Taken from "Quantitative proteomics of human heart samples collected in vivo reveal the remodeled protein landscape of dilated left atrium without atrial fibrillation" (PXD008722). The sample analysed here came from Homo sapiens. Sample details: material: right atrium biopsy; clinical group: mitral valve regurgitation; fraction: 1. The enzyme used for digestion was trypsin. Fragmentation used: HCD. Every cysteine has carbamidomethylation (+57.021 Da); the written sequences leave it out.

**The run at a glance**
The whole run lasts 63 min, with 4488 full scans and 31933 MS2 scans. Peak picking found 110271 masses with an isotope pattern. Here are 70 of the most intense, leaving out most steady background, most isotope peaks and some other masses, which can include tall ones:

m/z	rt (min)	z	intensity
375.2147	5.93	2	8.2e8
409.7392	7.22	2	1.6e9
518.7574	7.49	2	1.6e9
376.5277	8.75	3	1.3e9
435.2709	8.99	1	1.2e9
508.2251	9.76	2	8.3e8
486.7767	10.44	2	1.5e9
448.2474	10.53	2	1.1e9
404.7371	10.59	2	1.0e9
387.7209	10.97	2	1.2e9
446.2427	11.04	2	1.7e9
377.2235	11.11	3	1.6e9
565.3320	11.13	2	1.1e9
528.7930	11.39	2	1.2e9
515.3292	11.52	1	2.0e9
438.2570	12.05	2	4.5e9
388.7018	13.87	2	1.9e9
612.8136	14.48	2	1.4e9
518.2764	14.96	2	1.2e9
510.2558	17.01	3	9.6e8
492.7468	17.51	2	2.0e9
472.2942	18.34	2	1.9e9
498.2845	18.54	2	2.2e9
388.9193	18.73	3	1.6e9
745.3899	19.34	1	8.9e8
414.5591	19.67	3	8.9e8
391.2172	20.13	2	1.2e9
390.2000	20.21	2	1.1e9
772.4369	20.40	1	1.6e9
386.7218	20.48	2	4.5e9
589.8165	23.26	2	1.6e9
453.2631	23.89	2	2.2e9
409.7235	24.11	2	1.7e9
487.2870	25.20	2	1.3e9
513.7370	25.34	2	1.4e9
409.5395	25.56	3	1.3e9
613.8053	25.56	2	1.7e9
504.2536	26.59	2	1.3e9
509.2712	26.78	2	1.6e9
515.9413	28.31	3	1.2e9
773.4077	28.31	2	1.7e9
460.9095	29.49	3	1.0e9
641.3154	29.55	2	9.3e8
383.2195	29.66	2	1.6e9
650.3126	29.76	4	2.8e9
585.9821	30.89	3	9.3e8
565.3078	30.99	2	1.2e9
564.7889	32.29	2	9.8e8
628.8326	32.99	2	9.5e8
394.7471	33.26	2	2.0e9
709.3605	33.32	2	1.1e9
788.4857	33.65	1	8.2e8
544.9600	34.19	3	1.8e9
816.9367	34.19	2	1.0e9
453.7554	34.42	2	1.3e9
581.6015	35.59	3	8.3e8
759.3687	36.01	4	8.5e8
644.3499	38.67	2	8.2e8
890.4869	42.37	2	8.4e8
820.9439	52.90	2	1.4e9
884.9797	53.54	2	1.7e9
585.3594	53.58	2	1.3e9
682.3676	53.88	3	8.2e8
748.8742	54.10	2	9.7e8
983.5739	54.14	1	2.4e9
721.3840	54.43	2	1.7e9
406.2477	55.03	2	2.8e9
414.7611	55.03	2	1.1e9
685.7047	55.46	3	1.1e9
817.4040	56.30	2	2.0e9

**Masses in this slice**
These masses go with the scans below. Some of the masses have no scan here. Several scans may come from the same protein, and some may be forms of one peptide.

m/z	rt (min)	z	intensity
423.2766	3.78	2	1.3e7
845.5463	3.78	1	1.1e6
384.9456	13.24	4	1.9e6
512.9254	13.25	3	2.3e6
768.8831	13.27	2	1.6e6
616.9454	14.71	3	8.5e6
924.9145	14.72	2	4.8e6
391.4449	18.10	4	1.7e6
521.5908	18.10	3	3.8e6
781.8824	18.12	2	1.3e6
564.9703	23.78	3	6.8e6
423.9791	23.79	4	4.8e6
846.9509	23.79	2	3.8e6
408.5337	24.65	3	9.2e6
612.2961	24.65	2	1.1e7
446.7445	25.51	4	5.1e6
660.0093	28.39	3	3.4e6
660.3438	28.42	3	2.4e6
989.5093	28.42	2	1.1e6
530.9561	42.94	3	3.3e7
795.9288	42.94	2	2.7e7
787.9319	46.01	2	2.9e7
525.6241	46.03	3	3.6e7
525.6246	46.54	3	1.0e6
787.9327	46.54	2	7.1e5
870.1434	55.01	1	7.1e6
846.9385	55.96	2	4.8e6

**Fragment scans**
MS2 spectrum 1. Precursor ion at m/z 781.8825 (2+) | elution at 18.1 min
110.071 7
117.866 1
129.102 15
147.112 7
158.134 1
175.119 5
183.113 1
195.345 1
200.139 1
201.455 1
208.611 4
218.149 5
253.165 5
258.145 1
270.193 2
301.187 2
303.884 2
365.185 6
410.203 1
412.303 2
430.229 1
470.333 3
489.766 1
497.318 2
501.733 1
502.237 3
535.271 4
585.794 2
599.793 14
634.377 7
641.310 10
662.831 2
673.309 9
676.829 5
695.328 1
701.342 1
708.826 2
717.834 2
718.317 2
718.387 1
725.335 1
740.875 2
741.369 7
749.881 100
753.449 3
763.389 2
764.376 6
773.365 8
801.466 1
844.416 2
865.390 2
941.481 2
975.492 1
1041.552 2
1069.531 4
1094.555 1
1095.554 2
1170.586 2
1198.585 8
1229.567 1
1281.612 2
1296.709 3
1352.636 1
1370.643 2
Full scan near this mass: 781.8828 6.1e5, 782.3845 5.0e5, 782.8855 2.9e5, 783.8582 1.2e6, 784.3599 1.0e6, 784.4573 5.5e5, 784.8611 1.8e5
Assigned peaks: {"147.112": "y(1)", "218.149": "y(2)", "365.185": "y(3)", "725.335": "y(12)^2", "270.193": "b(2)", "497.318": "b(5)", "634.377": "b(6)", "941.481": "b(8)", "1069.531": "b(9)", "535.271": "b(9)^2", "1198.585": "b(10)", "599.793": "b(10)^2", "673.309": "b(11)^2", "708.826": "b(12)^2", "129.102": "y(1)-18", "200.139": "y(2)-18", "301.187": "y(3)-64", "430.229": "y(4)-64", "718.317": "y(6)-64", "865.390": "y(7)-64", "1229.567": "y(11)-64", "253.165": "b(2)-17", "1281.612": "b(11)-64", "1170.586": "a(10)", "749.881": "prec-64^2", "773.365": "prec-17^2", "110.071": "Imm-H"}
Sequence: IRGIGHFCQEM[Oxidation]AK
Posterior probability: 99%
Close rivals: none in contention
From: Serine dehydratase-like (SDSL, Q96GA7)

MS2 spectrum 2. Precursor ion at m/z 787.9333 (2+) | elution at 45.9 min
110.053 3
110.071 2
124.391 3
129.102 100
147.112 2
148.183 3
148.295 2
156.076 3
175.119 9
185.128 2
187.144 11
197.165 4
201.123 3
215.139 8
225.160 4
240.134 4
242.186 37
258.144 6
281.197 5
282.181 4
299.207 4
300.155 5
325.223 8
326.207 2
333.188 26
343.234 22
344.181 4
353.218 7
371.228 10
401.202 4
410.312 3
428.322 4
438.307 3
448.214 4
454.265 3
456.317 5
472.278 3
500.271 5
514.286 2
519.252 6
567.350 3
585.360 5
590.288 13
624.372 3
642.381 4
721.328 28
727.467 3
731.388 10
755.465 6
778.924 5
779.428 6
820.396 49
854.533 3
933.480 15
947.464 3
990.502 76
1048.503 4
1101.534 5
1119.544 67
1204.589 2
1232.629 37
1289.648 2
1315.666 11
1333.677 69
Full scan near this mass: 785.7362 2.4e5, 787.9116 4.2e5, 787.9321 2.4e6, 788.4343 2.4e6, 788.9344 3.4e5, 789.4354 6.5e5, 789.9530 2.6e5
Assigned peaks: {"175.119": "y(1)", "333.188": "y(3)", "448.214": "y(4)", "519.252": "y(5)", "590.288": "y(6)", "721.328": "y(7)", "820.396": "y(8)", "933.480": "y(9)", "990.502": "y(10)", "1119.544": "y(11)", "1232.629": "y(12)", "1333.677": "y(13)", "731.388": "y(14)^2", "242.186": "b(2)", "343.234": "b(3)", "456.317": "b(4)", "585.360": "b(5)", "642.381": "b(6)", "755.465": "b(7)", "854.533": "b(8)", "1101.534": "y(11)-18", "1315.666": "y(13)-18", "225.160": "b(2)-17", "325.223": "b(3)-18", "326.207": "b(3)-17", "438.307": "b(4)-18", "567.350": "b(5)-18", "624.372": "b(6)-18", "428.322": "a(4)", "727.467": "a(7)", "778.924": "prec-18^2", "187.144": "int. TI-28", "215.139": "int. TI", "300.155": "int. IEG", "344.181": "int. TIE", "401.202": "int. TIEG", "472.278": "int. KTIE", "779.428": "prec-18^2 isotope"}
Sequence: LKTIEGIVMAADSAR
Posterior probability: 99%
Close rivals: none in contention
From: Sarcalumenin (SRL, Q86TD4)

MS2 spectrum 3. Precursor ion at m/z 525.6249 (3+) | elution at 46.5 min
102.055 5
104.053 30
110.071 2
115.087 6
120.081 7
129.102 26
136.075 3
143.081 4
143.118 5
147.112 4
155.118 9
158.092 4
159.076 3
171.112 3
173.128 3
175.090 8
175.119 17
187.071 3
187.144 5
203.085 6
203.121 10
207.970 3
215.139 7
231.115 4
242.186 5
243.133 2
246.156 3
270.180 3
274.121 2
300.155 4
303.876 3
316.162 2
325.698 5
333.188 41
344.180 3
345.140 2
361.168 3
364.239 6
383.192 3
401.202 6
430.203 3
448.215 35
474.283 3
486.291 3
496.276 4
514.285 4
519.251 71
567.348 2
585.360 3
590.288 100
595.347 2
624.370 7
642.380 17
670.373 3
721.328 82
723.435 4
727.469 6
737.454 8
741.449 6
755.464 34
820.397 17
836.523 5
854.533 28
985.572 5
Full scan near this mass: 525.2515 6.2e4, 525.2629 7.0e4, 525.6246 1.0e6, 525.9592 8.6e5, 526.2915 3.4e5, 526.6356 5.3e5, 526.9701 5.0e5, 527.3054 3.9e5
Same neutral mass as scan 2, in a different charge state. Shared peaks include that scan's b(8), y(1), y(3), y(4), y(5), y(6), y(7) and y(8).
Assigned peaks: {"175.119": "y(1)", "246.156": "y(2)", "333.188": "y(3)", "448.215": "y(4)", "519.251": "y(5)", "590.288": "y(6)", "721.328": "y(7)", "361.168": "y(7)^2", "820.397": "y(8)", "242.186": "b(2)", "585.360": "b(5)", "642.380": "b(6)", "755.464": "b(7)", "854.533": "b(8)", "985.572": "b(9)", "158.092": "y(1)-17", "316.162": "y(3)-17", "430.203": "y(4)-18", "567.348": "b(5)-18", "624.370": "b(6)-18", "737.454": "b(7)-18", "836.523": "b(8)-18", "727.469": "a(7)", "115.087": "int. AA-28", "143.081": "int. AA", "143.118": "int. GI-28", "159.076": "int. SA", "171.112": "int. GI", "175.090": "int. MA-28", "187.071": "int. EG", "187.144": "int. TI-28", "203.085": "int. MA", "203.121": "int. VM-28", "215.139": "int. TI", "231.115": "int. VM", "243.133": "int. IE", "270.180": "int. GIV", "274.121": "int. MAA", "300.155": "int. IEG", "344.180": "int. TIE", "345.140": "int. AADS", "401.202": "int. TIEG", "102.055": "Imm-E", "104.053": "Imm-M"}
Sequence: LKTIEGIVMAADSAR
Posterior probability: 98%
Close rivals: none in contention
From: Sarcalumenin (SRL, Q86TD4)

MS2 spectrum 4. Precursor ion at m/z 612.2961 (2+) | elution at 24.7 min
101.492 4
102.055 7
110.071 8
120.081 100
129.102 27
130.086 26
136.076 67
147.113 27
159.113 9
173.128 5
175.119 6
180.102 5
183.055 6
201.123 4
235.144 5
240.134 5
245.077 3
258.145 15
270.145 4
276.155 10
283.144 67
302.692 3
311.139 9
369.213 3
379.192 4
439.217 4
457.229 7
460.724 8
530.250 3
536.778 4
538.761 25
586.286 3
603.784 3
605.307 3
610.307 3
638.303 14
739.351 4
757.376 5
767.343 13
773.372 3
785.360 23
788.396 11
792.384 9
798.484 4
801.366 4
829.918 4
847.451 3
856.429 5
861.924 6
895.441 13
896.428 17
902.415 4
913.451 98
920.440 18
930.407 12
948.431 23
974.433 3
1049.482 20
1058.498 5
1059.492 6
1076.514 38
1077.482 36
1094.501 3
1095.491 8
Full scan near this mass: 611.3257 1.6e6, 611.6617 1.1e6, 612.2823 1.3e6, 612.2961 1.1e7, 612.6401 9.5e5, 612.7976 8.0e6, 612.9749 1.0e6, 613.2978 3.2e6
Assigned peaks: {"147.113": "y(1)", "276.155": "y(2)", "439.217": "y(3)", "586.286": "y(4)", "856.429": "y(6)", "913.451": "y(7)", "457.229": "y(7)^2", "1076.514": "y(8)", "538.761": "y(8)^2", "311.139": "b(2)", "638.303": "b(5)", "948.431": "b(7)", "1077.482": "b(8)", "129.102": "y(1)-18", "130.086": "y(1)-17", "258.145": "y(2)-18", "895.441": "y(7)-18", "896.428": "y(7)-17", "1058.498": "y(8)-18", "1059.492": "y(8)-17", "530.250": "y(8)-17^2", "283.144": "a(2)", "610.307": "a(5)", "920.440": "a(7)", "1049.482": "a(8)", "603.784": "prec-17^2", "102.055": "Imm-E", "120.081": "Imm-F", "136.076": "Imm-Y"}
Sequence: FYGNRFYEK
Posterior probability: 99%
Close rivals: none in contention
From: Complement factor I (CFI, P05156)

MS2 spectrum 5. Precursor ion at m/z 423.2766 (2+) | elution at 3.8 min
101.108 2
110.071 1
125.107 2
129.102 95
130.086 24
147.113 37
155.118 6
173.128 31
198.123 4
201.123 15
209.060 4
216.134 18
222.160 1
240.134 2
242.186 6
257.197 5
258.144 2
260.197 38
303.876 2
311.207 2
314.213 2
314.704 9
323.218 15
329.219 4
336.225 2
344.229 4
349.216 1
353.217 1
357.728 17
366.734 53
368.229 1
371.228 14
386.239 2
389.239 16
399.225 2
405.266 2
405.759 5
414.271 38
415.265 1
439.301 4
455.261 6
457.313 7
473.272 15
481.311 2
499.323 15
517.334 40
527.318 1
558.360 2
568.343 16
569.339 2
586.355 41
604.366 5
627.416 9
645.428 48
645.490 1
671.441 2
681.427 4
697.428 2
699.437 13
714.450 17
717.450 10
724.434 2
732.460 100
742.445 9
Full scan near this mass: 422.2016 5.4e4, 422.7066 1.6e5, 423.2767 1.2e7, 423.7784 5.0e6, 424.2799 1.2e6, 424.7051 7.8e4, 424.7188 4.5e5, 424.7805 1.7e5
Assigned peaks: {"147.113": "y(1)", "260.197": "y(2)", "389.239": "y(3)", "517.334": "y(4)", "645.428": "y(5)", "323.218": "y(5)^2", "732.460": "y(6)", "366.734": "y(6)^2", "201.123": "b(2)", "329.219": "b(3)", "457.313": "b(4)", "586.355": "b(5)", "699.437": "b(6)", "129.102": "y(1)-18", "130.086": "y(1)-17", "242.186": "y(2)-18", "371.228": "y(3)-18", "499.323": "y(4)-18", "627.416": "y(5)-18", "314.213": "y(5)-18^2", "314.704": "y(5)-17^2", "714.450": "y(6)-18", "357.728": "y(6)-18^2", "311.207": "b(3)-18", "439.301": "b(4)-18", "568.343": "b(5)-18", "681.427": "b(6)-18", "173.128": "a(2)", "558.360": "a(5)", "671.441": "a(6)", "414.271": "prec-18^2", "198.123": "int. SK-18", "216.134": "int. SK", "240.134": "int. KE-18", "257.197": "int. KK", "258.144": "int. KE", "344.229": "int. SKK", "368.229": "int. KKE-18", "386.239": "int. KKE", "473.272": "int. SKKE", "101.108": "Imm-K"}
Sequence: LSKKELK
Posterior probability: 99%
Close rivals: none in contention
From: Protein S100-A1 (S100A1, P23297) (or a close relative)

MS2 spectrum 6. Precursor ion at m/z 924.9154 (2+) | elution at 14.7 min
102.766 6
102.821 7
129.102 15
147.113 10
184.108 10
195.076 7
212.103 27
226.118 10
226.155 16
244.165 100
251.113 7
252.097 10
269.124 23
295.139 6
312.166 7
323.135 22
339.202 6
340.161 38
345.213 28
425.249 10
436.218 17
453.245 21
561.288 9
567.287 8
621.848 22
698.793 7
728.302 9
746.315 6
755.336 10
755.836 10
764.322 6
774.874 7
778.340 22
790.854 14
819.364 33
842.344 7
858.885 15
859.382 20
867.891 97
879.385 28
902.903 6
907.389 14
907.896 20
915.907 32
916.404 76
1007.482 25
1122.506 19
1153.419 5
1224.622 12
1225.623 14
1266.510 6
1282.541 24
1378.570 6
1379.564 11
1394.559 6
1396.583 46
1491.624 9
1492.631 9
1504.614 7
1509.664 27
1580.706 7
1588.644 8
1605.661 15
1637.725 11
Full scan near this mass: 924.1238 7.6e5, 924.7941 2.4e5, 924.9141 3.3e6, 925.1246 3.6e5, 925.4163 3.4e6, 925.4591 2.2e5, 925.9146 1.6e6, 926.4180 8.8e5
Assigned peaks: {"147.113": "y(1)", "244.165": "y(2)", "345.213": "y(3)", "561.288": "y(5)", "778.340": "y(7)", "879.385": "y(8)", "1007.482": "y(9)", "1122.506": "y(10)", "1282.541": "y(11)", "1396.583": "y(12)", "698.793": "y(12)^2", "1509.664": "y(13)", "755.336": "y(13)^2", "1580.706": "y(14)", "790.854": "y(14)^2", "1637.725": "y(15)", "819.364": "y(15)^2", "867.891": "y(16)^2", "212.103": "b(2)", "269.124": "b(3)", "340.161": "b(4)", "453.245": "b(5)", "567.287": "b(6)", "842.344": "b(8)", "1504.614": "b(14)", "1605.661": "b(15)", "129.102": "y(1)-18", "226.155": "y(2)-18", "1378.570": "y(12)-18", "1379.564": "y(12)-17", "1492.631": "y(13)-17", "858.885": "y(16)-18^2", "859.382": "y(16)-17^2", "195.076": "b(2)-17", "251.113": "b(3)-18", "252.097": "b(3)-17", "323.135": "b(4)-17", "436.218": "b(5)-17", "1588.644": "b(15)-17", "184.108": "a(2)", "312.166": "a(4)", "425.249": "a(5)", "915.907": "prec-18^2", "916.404": "prec-17^2", "226.118": "int. PGA", "339.202": "int. PGAL", "755.836": "y(13)^2 isotope"}
Sequence: NPGALNCDKTGCSETPK
Posterior probability: 99%
Close rivals: none in contention
From: Sarcalumenin (SRL, Q86TD4)

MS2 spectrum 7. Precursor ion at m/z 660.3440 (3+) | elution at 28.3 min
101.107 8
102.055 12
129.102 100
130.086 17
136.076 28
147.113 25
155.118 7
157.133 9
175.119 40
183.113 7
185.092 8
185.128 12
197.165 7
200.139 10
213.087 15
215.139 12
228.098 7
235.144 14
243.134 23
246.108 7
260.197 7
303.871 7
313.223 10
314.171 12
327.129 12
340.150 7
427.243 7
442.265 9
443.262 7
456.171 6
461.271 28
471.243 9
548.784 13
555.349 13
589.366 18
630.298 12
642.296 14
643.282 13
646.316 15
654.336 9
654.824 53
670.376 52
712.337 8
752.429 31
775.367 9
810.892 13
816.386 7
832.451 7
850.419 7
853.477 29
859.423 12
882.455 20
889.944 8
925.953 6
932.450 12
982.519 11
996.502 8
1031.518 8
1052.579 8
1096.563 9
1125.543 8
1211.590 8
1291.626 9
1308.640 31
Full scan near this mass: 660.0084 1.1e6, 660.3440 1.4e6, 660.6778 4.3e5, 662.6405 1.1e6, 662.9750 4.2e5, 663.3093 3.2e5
Assigned peaks: {"147.113": "y(1)", "260.197": "y(2)", "461.271": "y(4)", "589.366": "y(5)", "752.429": "y(6)", "853.477": "y(7)", "427.243": "y(7)^2", "982.519": "y(8)", "1096.563": "y(9)", "548.784": "y(9)^2", "1211.590": "y(10)", "1308.640": "y(11)", "654.824": "y(11)^2", "712.337": "y(12)^2", "889.944": "y(15)^2", "200.139": "b(2)", "313.223": "b(3)", "442.265": "b(4)", "555.349": "b(5)", "670.376": "b(6)", "882.455": "b(8)", "996.502": "b(9)", "1125.543": "b(10)", "129.102": "y(1)-18", "130.086": "y(1)-17", "443.262": "y(4)-18", "1291.626": "y(11)-17", "646.316": "y(11)-17^2", "183.113": "b(2)-17", "101.107": "a(1)", "654.336": "prec-17^3", "157.133": "int. AL-28", "185.092": "int. DP-28", "185.128": "int. AL", "213.087": "int. DP", "215.139": "int. LE-28", "243.134": "int. LE", "314.171": "int. ALE", "327.129": "int. PDN", "456.171": "int. PDNE", "471.243": "int. LELD", "102.055": "Imm-E", "136.076": "Imm-Y"}
Sequence: KALELDPDNETYKSNLK with an M+1 precursor
Posterior probability: 99%
Close rivals: none in contention
From: Small glutamine-rich tetratricopeptide repeat-containing protein alpha (SGTA, O43765)

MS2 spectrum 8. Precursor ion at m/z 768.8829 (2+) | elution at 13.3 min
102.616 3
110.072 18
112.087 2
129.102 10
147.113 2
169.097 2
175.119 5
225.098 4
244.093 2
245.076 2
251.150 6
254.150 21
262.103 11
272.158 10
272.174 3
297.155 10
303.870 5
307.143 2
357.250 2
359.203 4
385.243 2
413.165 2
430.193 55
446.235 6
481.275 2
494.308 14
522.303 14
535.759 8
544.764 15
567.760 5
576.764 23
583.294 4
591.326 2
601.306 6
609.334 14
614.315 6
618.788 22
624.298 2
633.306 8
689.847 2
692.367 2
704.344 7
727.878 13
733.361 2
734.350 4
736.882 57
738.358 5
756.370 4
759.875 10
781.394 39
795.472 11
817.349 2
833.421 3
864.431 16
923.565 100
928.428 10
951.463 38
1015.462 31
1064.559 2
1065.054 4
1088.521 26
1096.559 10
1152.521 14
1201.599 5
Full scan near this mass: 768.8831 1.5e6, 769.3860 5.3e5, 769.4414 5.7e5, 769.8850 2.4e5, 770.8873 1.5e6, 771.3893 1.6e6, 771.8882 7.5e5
Assigned peaks: {"175.119": "y(1)", "272.174": "y(2)", "359.203": "y(3)", "446.235": "y(4)", "583.294": "y(5)", "781.394": "y(7)", "928.428": "y(8)", "1015.462": "y(9)", "1152.521": "y(10)", "576.764": "y(10)^2", "689.847": "y(12)^2", "733.361": "y(13)^2", "272.158": "b(3)", "385.243": "b(4)", "522.303": "b(5)", "609.334": "b(6)", "756.370": "b(7)", "633.306": "b(12)^2", "864.431": "y(8)-64", "951.463": "y(9)-64", "1088.521": "y(10)-64", "544.764": "y(10)-64^2", "567.760": "y(10)-18^2", "1201.599": "y(11)-64", "254.150": "b(3)-18", "591.326": "b(6)-18", "692.367": "b(7)-64", "738.358": "b(7)-18", "624.298": "b(12)-18^2", "357.250": "a(4)", "494.308": "a(5)", "736.882": "prec-64^2", "759.875": "prec-18^2", "110.072": "Imm-H", "112.087": "Imm-R-17"}
Sequence: ASLLHSM[Oxidation]PTHSSPR
Posterior probability: 99%
Close rivals: none in contention
From: CLIP-associating protein 2 (CLASP2, O75122)

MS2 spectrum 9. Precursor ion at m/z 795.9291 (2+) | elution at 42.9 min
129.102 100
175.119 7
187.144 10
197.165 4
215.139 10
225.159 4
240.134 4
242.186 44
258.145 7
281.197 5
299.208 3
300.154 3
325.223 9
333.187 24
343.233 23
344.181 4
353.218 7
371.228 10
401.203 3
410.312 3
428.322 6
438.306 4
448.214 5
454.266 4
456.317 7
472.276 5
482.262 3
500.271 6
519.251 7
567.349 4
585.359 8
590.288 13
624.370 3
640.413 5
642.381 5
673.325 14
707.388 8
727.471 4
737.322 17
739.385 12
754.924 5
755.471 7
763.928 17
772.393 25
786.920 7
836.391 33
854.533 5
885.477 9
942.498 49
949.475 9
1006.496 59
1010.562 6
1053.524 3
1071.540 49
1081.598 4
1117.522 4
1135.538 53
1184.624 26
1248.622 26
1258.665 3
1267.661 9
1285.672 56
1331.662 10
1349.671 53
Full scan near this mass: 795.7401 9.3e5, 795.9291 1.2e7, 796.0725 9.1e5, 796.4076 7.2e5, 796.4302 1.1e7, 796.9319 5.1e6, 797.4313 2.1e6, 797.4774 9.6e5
Relative to scan 3, this peptide measures about 15.99 Da heavier. The peaks in common include scan 3's b(6), b(7), b(8), y(1), y(3), y(4), y(5) and y(6). Shifted by that mass: that scan's y(7) to 737.322, y(8) to 836.391.
Assigned peaks: {"175.119": "y(1)", "333.187": "y(3)", "448.214": "y(4)", "519.251": "y(5)", "590.288": "y(6)", "737.322": "y(7)", "836.391": "y(8)", "949.475": "y(9)", "1006.496": "y(10)", "1135.538": "y(11)", "1248.622": "y(12)", "1349.671": "y(13)", "739.385": "y(14)^2", "242.186": "b(2)", "343.233": "b(3)", "456.317": "b(4)", "585.359": "b(5)", "642.381": "b(6)", "755.471": "b(7)", "854.533": "b(8)", "1258.665": "b(12)", "673.325": "y(7)-64", "772.393": "y(8)-64", "885.477": "y(9)-64", "942.498": "y(10)-64", "1071.540": "y(11)-64", "1117.522": "y(11)-18", "1184.624": "y(12)-64", "1285.672": "y(13)-64", "1331.662": "y(13)-18", "707.388": "y(14)-64^2", "225.159": "b(2)-17", "325.223": "b(3)-18", "438.306": "b(4)-18", "567.349": "b(5)-18", "624.370": "b(6)-18", "428.322": "a(4)", "727.471": "a(7)", "763.928": "prec-64^2", "786.920": "prec-18^2", "187.144": "int. TI-28", "215.139": "int. TI", "300.154": "int. IEG", "344.181": "int. TIE", "401.203": "int. TIEG", "472.276": "int. KTIE"}
Sequence: LKTIEGIVM[Oxidation]AADSAR
Posterior probability: 99%
Close rivals: none in contention
From: Sarcalumenin (SRL, Q86TD4)

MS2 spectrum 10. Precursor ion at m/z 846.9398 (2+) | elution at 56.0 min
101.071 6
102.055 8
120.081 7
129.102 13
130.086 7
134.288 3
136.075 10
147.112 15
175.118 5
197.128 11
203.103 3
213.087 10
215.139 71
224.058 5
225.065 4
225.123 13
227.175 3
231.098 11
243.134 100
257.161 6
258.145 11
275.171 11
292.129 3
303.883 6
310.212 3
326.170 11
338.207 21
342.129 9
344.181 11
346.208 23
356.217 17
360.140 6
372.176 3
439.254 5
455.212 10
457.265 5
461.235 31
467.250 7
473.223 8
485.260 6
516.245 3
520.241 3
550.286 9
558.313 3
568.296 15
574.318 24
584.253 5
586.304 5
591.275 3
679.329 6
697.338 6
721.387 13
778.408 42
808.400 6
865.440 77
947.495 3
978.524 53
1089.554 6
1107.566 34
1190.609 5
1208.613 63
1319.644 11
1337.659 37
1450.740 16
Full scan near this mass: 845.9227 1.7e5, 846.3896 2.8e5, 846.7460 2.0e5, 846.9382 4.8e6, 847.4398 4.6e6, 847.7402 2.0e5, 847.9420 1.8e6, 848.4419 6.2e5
Assigned peaks: {"147.112": "y(1)", "275.171": "y(2)", "346.208": "y(3)", "461.235": "y(4)", "574.318": "y(5)", "721.387": "y(6)", "778.408": "y(7)", "865.440": "y(8)", "978.524": "y(9)", "1107.566": "y(10)", "1208.613": "y(11)", "1337.659": "y(12)", "1450.740": "y(13)", "243.134": "b(2)", "356.217": "b(3)", "485.260": "b(4)", "586.304": "b(5)", "129.102": "y(1)-18", "130.086": "y(1)-17", "257.161": "y(2)-18", "258.145": "y(2)-17", "1089.554": "y(10)-18", "1190.609": "y(11)-18", "1319.644": "y(12)-18", "225.123": "b(2)-18", "338.207": "b(3)-18", "467.250": "b(4)-18", "568.296": "b(5)-18", "697.338": "b(6)-18", "102.055": "a(1)", "215.139": "a(2)", "457.265": "a(4)", "558.313": "a(5)", "203.103": "int. Q[Deamidated]T-28", "213.087": "int. Q[Deamidated]T-18", "227.175": "int. LL", "231.098": "int. Q[Deamidated]T", "292.129": "int. SGF", "326.170": "int. LQ[Deamidated]T-18", "342.129": "int. Q[Deamidated]TE-18", "344.181": "int. LQ[Deamidated]T", "360.140": "int. Q[Deamidated]TE", "473.223": "int. LQ[Deamidated]TE", "101.071": "Imm-Q", "120.081": "Imm-F"}
Sequence: ELLQ[Deamidated]TELSGFLDAQK
Posterior probability: 99%
Close rivals: none in contention
From: Protein S100-A1 (S100A1, P23297)

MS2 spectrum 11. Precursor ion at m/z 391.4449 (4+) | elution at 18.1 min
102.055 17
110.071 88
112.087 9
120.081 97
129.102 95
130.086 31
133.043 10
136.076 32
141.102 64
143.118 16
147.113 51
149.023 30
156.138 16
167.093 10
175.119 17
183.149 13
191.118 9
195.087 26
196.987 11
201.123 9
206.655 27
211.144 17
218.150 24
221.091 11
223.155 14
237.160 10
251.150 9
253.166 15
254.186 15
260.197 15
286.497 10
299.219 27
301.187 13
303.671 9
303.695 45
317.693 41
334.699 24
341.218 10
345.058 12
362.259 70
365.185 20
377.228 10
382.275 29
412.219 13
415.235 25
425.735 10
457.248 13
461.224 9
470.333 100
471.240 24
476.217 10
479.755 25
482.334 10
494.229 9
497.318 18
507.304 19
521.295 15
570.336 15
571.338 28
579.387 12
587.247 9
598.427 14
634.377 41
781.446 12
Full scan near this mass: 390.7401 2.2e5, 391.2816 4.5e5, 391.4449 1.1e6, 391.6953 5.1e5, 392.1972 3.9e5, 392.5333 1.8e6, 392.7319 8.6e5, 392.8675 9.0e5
The same neutral mass as scan 1, at another charge and at about the same time. Recurring here: scan 1's b(5), b(6), y(1), y(2) and y(3).
Assigned peaks: {"147.113": "y(1)", "218.150": "y(2)", "365.185": "y(3)", "494.229": "y(4)", "497.318": "b(5)", "634.377": "b(6)", "317.693": "b(6)^2", "781.446": "b(7)", "471.240": "b(8)^2", "129.102": "y(1)-18", "130.086": "y(1)-17", "201.123": "y(2)-17", "301.187": "y(3)-64", "476.217": "y(4)-18", "253.166": "b(2)-17", "299.219": "a(3)", "102.055": "Imm-E", "110.071": "Imm-H", "112.087": "Imm-R-17", "120.081": "Imm-F", "133.043": "Imm-C(cam)"}
Sequence: IRGIGHFCQEM[Oxidation]AK
Posterior probability: 99%
Close rivals: none in contention
From: Serine dehydratase-like (SDSL, Q96GA7)

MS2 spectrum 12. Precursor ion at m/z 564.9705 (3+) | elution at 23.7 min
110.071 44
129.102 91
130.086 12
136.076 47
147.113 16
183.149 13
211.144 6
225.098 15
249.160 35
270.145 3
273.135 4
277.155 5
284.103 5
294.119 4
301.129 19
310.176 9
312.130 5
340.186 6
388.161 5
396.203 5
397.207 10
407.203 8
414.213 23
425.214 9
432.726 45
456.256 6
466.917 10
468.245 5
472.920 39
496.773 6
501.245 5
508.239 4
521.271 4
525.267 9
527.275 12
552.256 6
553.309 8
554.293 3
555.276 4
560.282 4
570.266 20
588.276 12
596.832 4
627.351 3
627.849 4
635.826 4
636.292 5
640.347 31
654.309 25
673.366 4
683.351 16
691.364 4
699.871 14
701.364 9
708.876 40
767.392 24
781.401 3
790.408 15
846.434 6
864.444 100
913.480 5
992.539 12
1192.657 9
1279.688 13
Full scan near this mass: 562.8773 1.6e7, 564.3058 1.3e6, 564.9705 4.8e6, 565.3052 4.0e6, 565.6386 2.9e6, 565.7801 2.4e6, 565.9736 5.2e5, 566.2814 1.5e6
Assigned peaks: {"147.113": "y(1)", "310.176": "y(2)", "397.207": "y(3)", "525.267": "y(4)", "654.309": "y(5)", "767.392": "y(6)", "864.444": "y(7)", "432.726": "y(7)^2", "992.539": "y(8)", "496.773": "y(8)^2", "1192.657": "y(10)", "596.832": "y(10)^2", "1279.688": "y(11)", "640.347": "y(11)^2", "708.876": "y(12)^2", "472.920": "y(12)^3", "790.408": "y(13)^2", "527.275": "y(13)^3", "277.155": "b(2)", "414.213": "b(3)", "501.245": "b(4)", "588.276": "b(5)", "701.364": "b(6)", "129.102": "y(1)-18", "130.086": "y(1)-17", "508.239": "y(4)-17", "636.292": "y(5)-18", "846.434": "y(7)-18", "699.871": "y(12)-18^2", "781.401": "y(13)-18^2", "396.203": "b(3)-18", "570.266": "b(5)-18", "683.351": "b(6)-18", "249.160": "a(2)", "560.282": "a(5)", "673.366": "a(6)", "183.149": "int. PL-28", "211.144": "int. PL", "225.098": "int. HS", "273.135": "int. YH-28", "294.119": "int. HSS-18", "301.129": "int. YH", "312.130": "int. HSS", "340.186": "int. PLE", "388.161": "int. YHS", "425.214": "int. HSSI", "468.245": "int. PLEQ", "555.276": "int. PLEQS", "110.071": "Imm-H", "136.076": "Imm-Y"}
Sequence: IYHSSIKPLEQSYK
Posterior probability: 99%
Close rivals: none in contention
From: Sarcalumenin (SRL, Q86TD4)

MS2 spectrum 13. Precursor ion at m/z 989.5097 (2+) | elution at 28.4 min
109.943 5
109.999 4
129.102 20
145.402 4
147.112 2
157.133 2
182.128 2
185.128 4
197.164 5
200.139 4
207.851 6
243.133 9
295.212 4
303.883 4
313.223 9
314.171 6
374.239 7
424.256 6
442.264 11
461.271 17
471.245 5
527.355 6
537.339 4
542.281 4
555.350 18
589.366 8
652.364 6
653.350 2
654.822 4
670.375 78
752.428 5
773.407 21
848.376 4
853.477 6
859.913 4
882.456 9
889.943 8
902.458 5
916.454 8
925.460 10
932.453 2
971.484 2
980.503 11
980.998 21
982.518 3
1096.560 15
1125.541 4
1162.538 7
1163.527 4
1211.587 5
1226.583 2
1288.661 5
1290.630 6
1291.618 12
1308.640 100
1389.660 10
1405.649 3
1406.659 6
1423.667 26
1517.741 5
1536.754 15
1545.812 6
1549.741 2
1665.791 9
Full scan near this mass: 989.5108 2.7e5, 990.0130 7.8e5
Assigned peaks: {"147.112": "y(1)", "374.239": "y(3)", "461.271": "y(4)", "589.366": "y(5)", "752.428": "y(6)", "853.477": "y(7)", "982.518": "y(8)", "1096.560": "y(9)", "1211.587": "y(10)", "1308.640": "y(11)", "654.822": "y(11)^2", "1423.667": "y(12)", "1536.754": "y(13)", "1665.791": "y(14)", "889.943": "y(15)^2", "925.460": "y(16)^2", "200.139": "b(2)", "313.223": "b(3)", "442.264": "b(4)", "555.350": "b(5)", "670.375": "b(6)", "882.456": "b(8)", "1125.541": "b(10)", "1226.583": "b(11)", "1389.660": "b(12)", "1517.741": "b(13)", "859.913": "b(15)^2", "916.454": "b(16)^2", "129.102": "y(1)-18", "1290.630": "y(11)-18", "1291.618": "y(11)-17", "1405.649": "y(12)-18", "182.128": "b(2)-18", "295.212": "b(3)-18", "424.256": "b(4)-18", "537.339": "b(5)-18", "652.364": "b(6)-18", "653.350": "b(6)-17", "527.355": "a(5)", "980.503": "prec-18^2", "980.998": "prec-17^2", "157.133": "int. AL-28", "185.128": "int. AL", "243.133": "int. LE", "314.171": "int. ALE", "471.245": "int. LELD"}
Sequence: KALELDPDNETYKSNLK
Posterior probability: 99%
Close rivals: none in contention
From: Small glutamine-rich tetratricopeptide repeat-containing protein alpha (SGTA, O43765)

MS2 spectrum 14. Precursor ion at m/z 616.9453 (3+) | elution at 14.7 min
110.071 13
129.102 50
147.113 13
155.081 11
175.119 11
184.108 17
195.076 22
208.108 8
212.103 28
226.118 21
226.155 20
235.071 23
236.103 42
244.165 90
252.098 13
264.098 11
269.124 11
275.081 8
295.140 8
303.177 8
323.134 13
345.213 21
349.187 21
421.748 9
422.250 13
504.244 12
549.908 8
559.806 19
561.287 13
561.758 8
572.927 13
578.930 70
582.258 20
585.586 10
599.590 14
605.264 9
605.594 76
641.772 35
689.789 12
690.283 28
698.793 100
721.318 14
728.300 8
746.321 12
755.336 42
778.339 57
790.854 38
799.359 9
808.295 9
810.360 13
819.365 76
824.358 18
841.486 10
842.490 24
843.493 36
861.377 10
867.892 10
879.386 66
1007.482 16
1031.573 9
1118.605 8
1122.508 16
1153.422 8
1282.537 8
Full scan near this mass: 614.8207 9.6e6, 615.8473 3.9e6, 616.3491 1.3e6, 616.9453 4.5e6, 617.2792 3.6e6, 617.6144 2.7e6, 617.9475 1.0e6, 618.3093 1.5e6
Same neutral mass as scan 6, in a different charge state and at about the same time. The peaks in common include that scan's y(9), y(10), y(11), y(12)^2, y(13)^2, y(14)^2, y(15)^2 and y(16)^2.
Assigned peaks: {"147.113": "y(1)", "244.165": "y(2)", "345.213": "y(3)", "561.287": "y(5)", "721.318": "y(6)", "778.339": "y(7)", "879.386": "y(8)", "1007.482": "y(9)", "504.244": "y(9)^2", "1122.508": "y(10)", "561.758": "y(10)^2", "1282.537": "y(11)", "641.772": "y(11)^2", "698.793": "y(12)^2", "755.336": "y(13)^2", "790.854": "y(14)^2", "819.365": "y(15)^2", "867.892": "y(16)^2", "578.930": "y(16)^3", "212.103": "b(2)", "269.124": "b(3)", "129.102": "y(1)-18", "226.155": "y(2)-18", "861.377": "y(8)-18", "689.789": "y(12)-18^2", "690.283": "y(12)-17^2", "810.360": "y(15)-18^2", "195.076": "b(2)-17", "252.098": "b(3)-17", "323.134": "b(4)-17", "184.108": "a(2)", "155.081": "int. PG", "226.118": "int. PGA", "275.081": "int. NC"}
Sequence: NPGALNCDKTGCSETPK
Posterior probability: 99%
Close rivals: none in contention
From: Sarcalumenin (SRL, Q86TD4)

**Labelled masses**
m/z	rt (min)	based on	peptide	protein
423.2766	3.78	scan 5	LSKKELK	S100A1 (or a close relative)
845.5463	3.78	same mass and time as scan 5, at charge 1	LSKKELK	S100A1 (or a close relative)
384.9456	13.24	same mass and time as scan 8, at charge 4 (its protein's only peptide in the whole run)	ASLLHSM[Oxidation]PTHSSPR	CLASP2 (rests on one peptide)
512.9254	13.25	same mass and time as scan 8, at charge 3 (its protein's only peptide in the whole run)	ASLLHSM[Oxidation]PTHSSPR	CLASP2 (rests on one peptide)
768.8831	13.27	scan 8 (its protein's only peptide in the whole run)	ASLLHSM[Oxidation]PTHSSPR	CLASP2 (rests on one peptide)
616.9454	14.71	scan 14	NPGALNCDKTGCSETPK	SRL
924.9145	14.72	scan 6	NPGALNCDKTGCSETPK	SRL
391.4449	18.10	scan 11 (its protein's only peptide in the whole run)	IRGIGHFCQEM[Oxidation]AK	SDSL (rests on one peptide)
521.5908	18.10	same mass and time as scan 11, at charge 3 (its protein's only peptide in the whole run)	IRGIGHFCQEM[Oxidation]AK	SDSL (rests on one peptide)
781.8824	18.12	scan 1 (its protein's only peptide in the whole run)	IRGIGHFCQEM[Oxidation]AK	SDSL (rests on one peptide)
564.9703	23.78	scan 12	IYHSSIKPLEQSYK	SRL
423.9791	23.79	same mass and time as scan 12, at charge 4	IYHSSIKPLEQSYK	SRL
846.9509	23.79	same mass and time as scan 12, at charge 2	IYHSSIKPLEQSYK	SRL
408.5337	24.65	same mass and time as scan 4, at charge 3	FYGNRFYEK	CFI
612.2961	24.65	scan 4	FYGNRFYEK	CFI
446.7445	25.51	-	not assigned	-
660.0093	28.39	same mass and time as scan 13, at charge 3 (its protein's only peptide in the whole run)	KALELDPDNETYKSNLK	SGTA (rests on one peptide)
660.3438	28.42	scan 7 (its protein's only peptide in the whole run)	KALELDPDNETYKSNLK with an M+1 precursor	SGTA (rests on one peptide)
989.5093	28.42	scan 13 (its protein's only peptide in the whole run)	KALELDPDNETYKSNLK	SGTA (rests on one peptide)
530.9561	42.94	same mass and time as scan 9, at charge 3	LKTIEGIVM[Oxidation]AADSAR	SRL
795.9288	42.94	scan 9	LKTIEGIVM[Oxidation]AADSAR	SRL
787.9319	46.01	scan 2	LKTIEGIVMAADSAR	SRL
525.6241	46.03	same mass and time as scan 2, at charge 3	LKTIEGIVMAADSAR	SRL
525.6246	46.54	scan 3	LKTIEGIVMAADSAR	SRL
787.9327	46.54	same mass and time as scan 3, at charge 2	LKTIEGIVMAADSAR	SRL
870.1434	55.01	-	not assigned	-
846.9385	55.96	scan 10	ELLQ[Deamidated]TELSGFLDAQK	S100A1

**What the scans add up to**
- Scans 2, 3, 6, 9, 12 and 14: 3 peptides of Sarcalumenin (SRL, Q86TD4). These scans cover residues 63-76, 143-157 and 451-467 of its 473 residues.
- Scans 5 and 10: 2 peptides of Protein S100-A1 (S100A1, P23297). These scans cover residues 29-50 of its 94 residues. 1 of the peptides could also come from a close relative.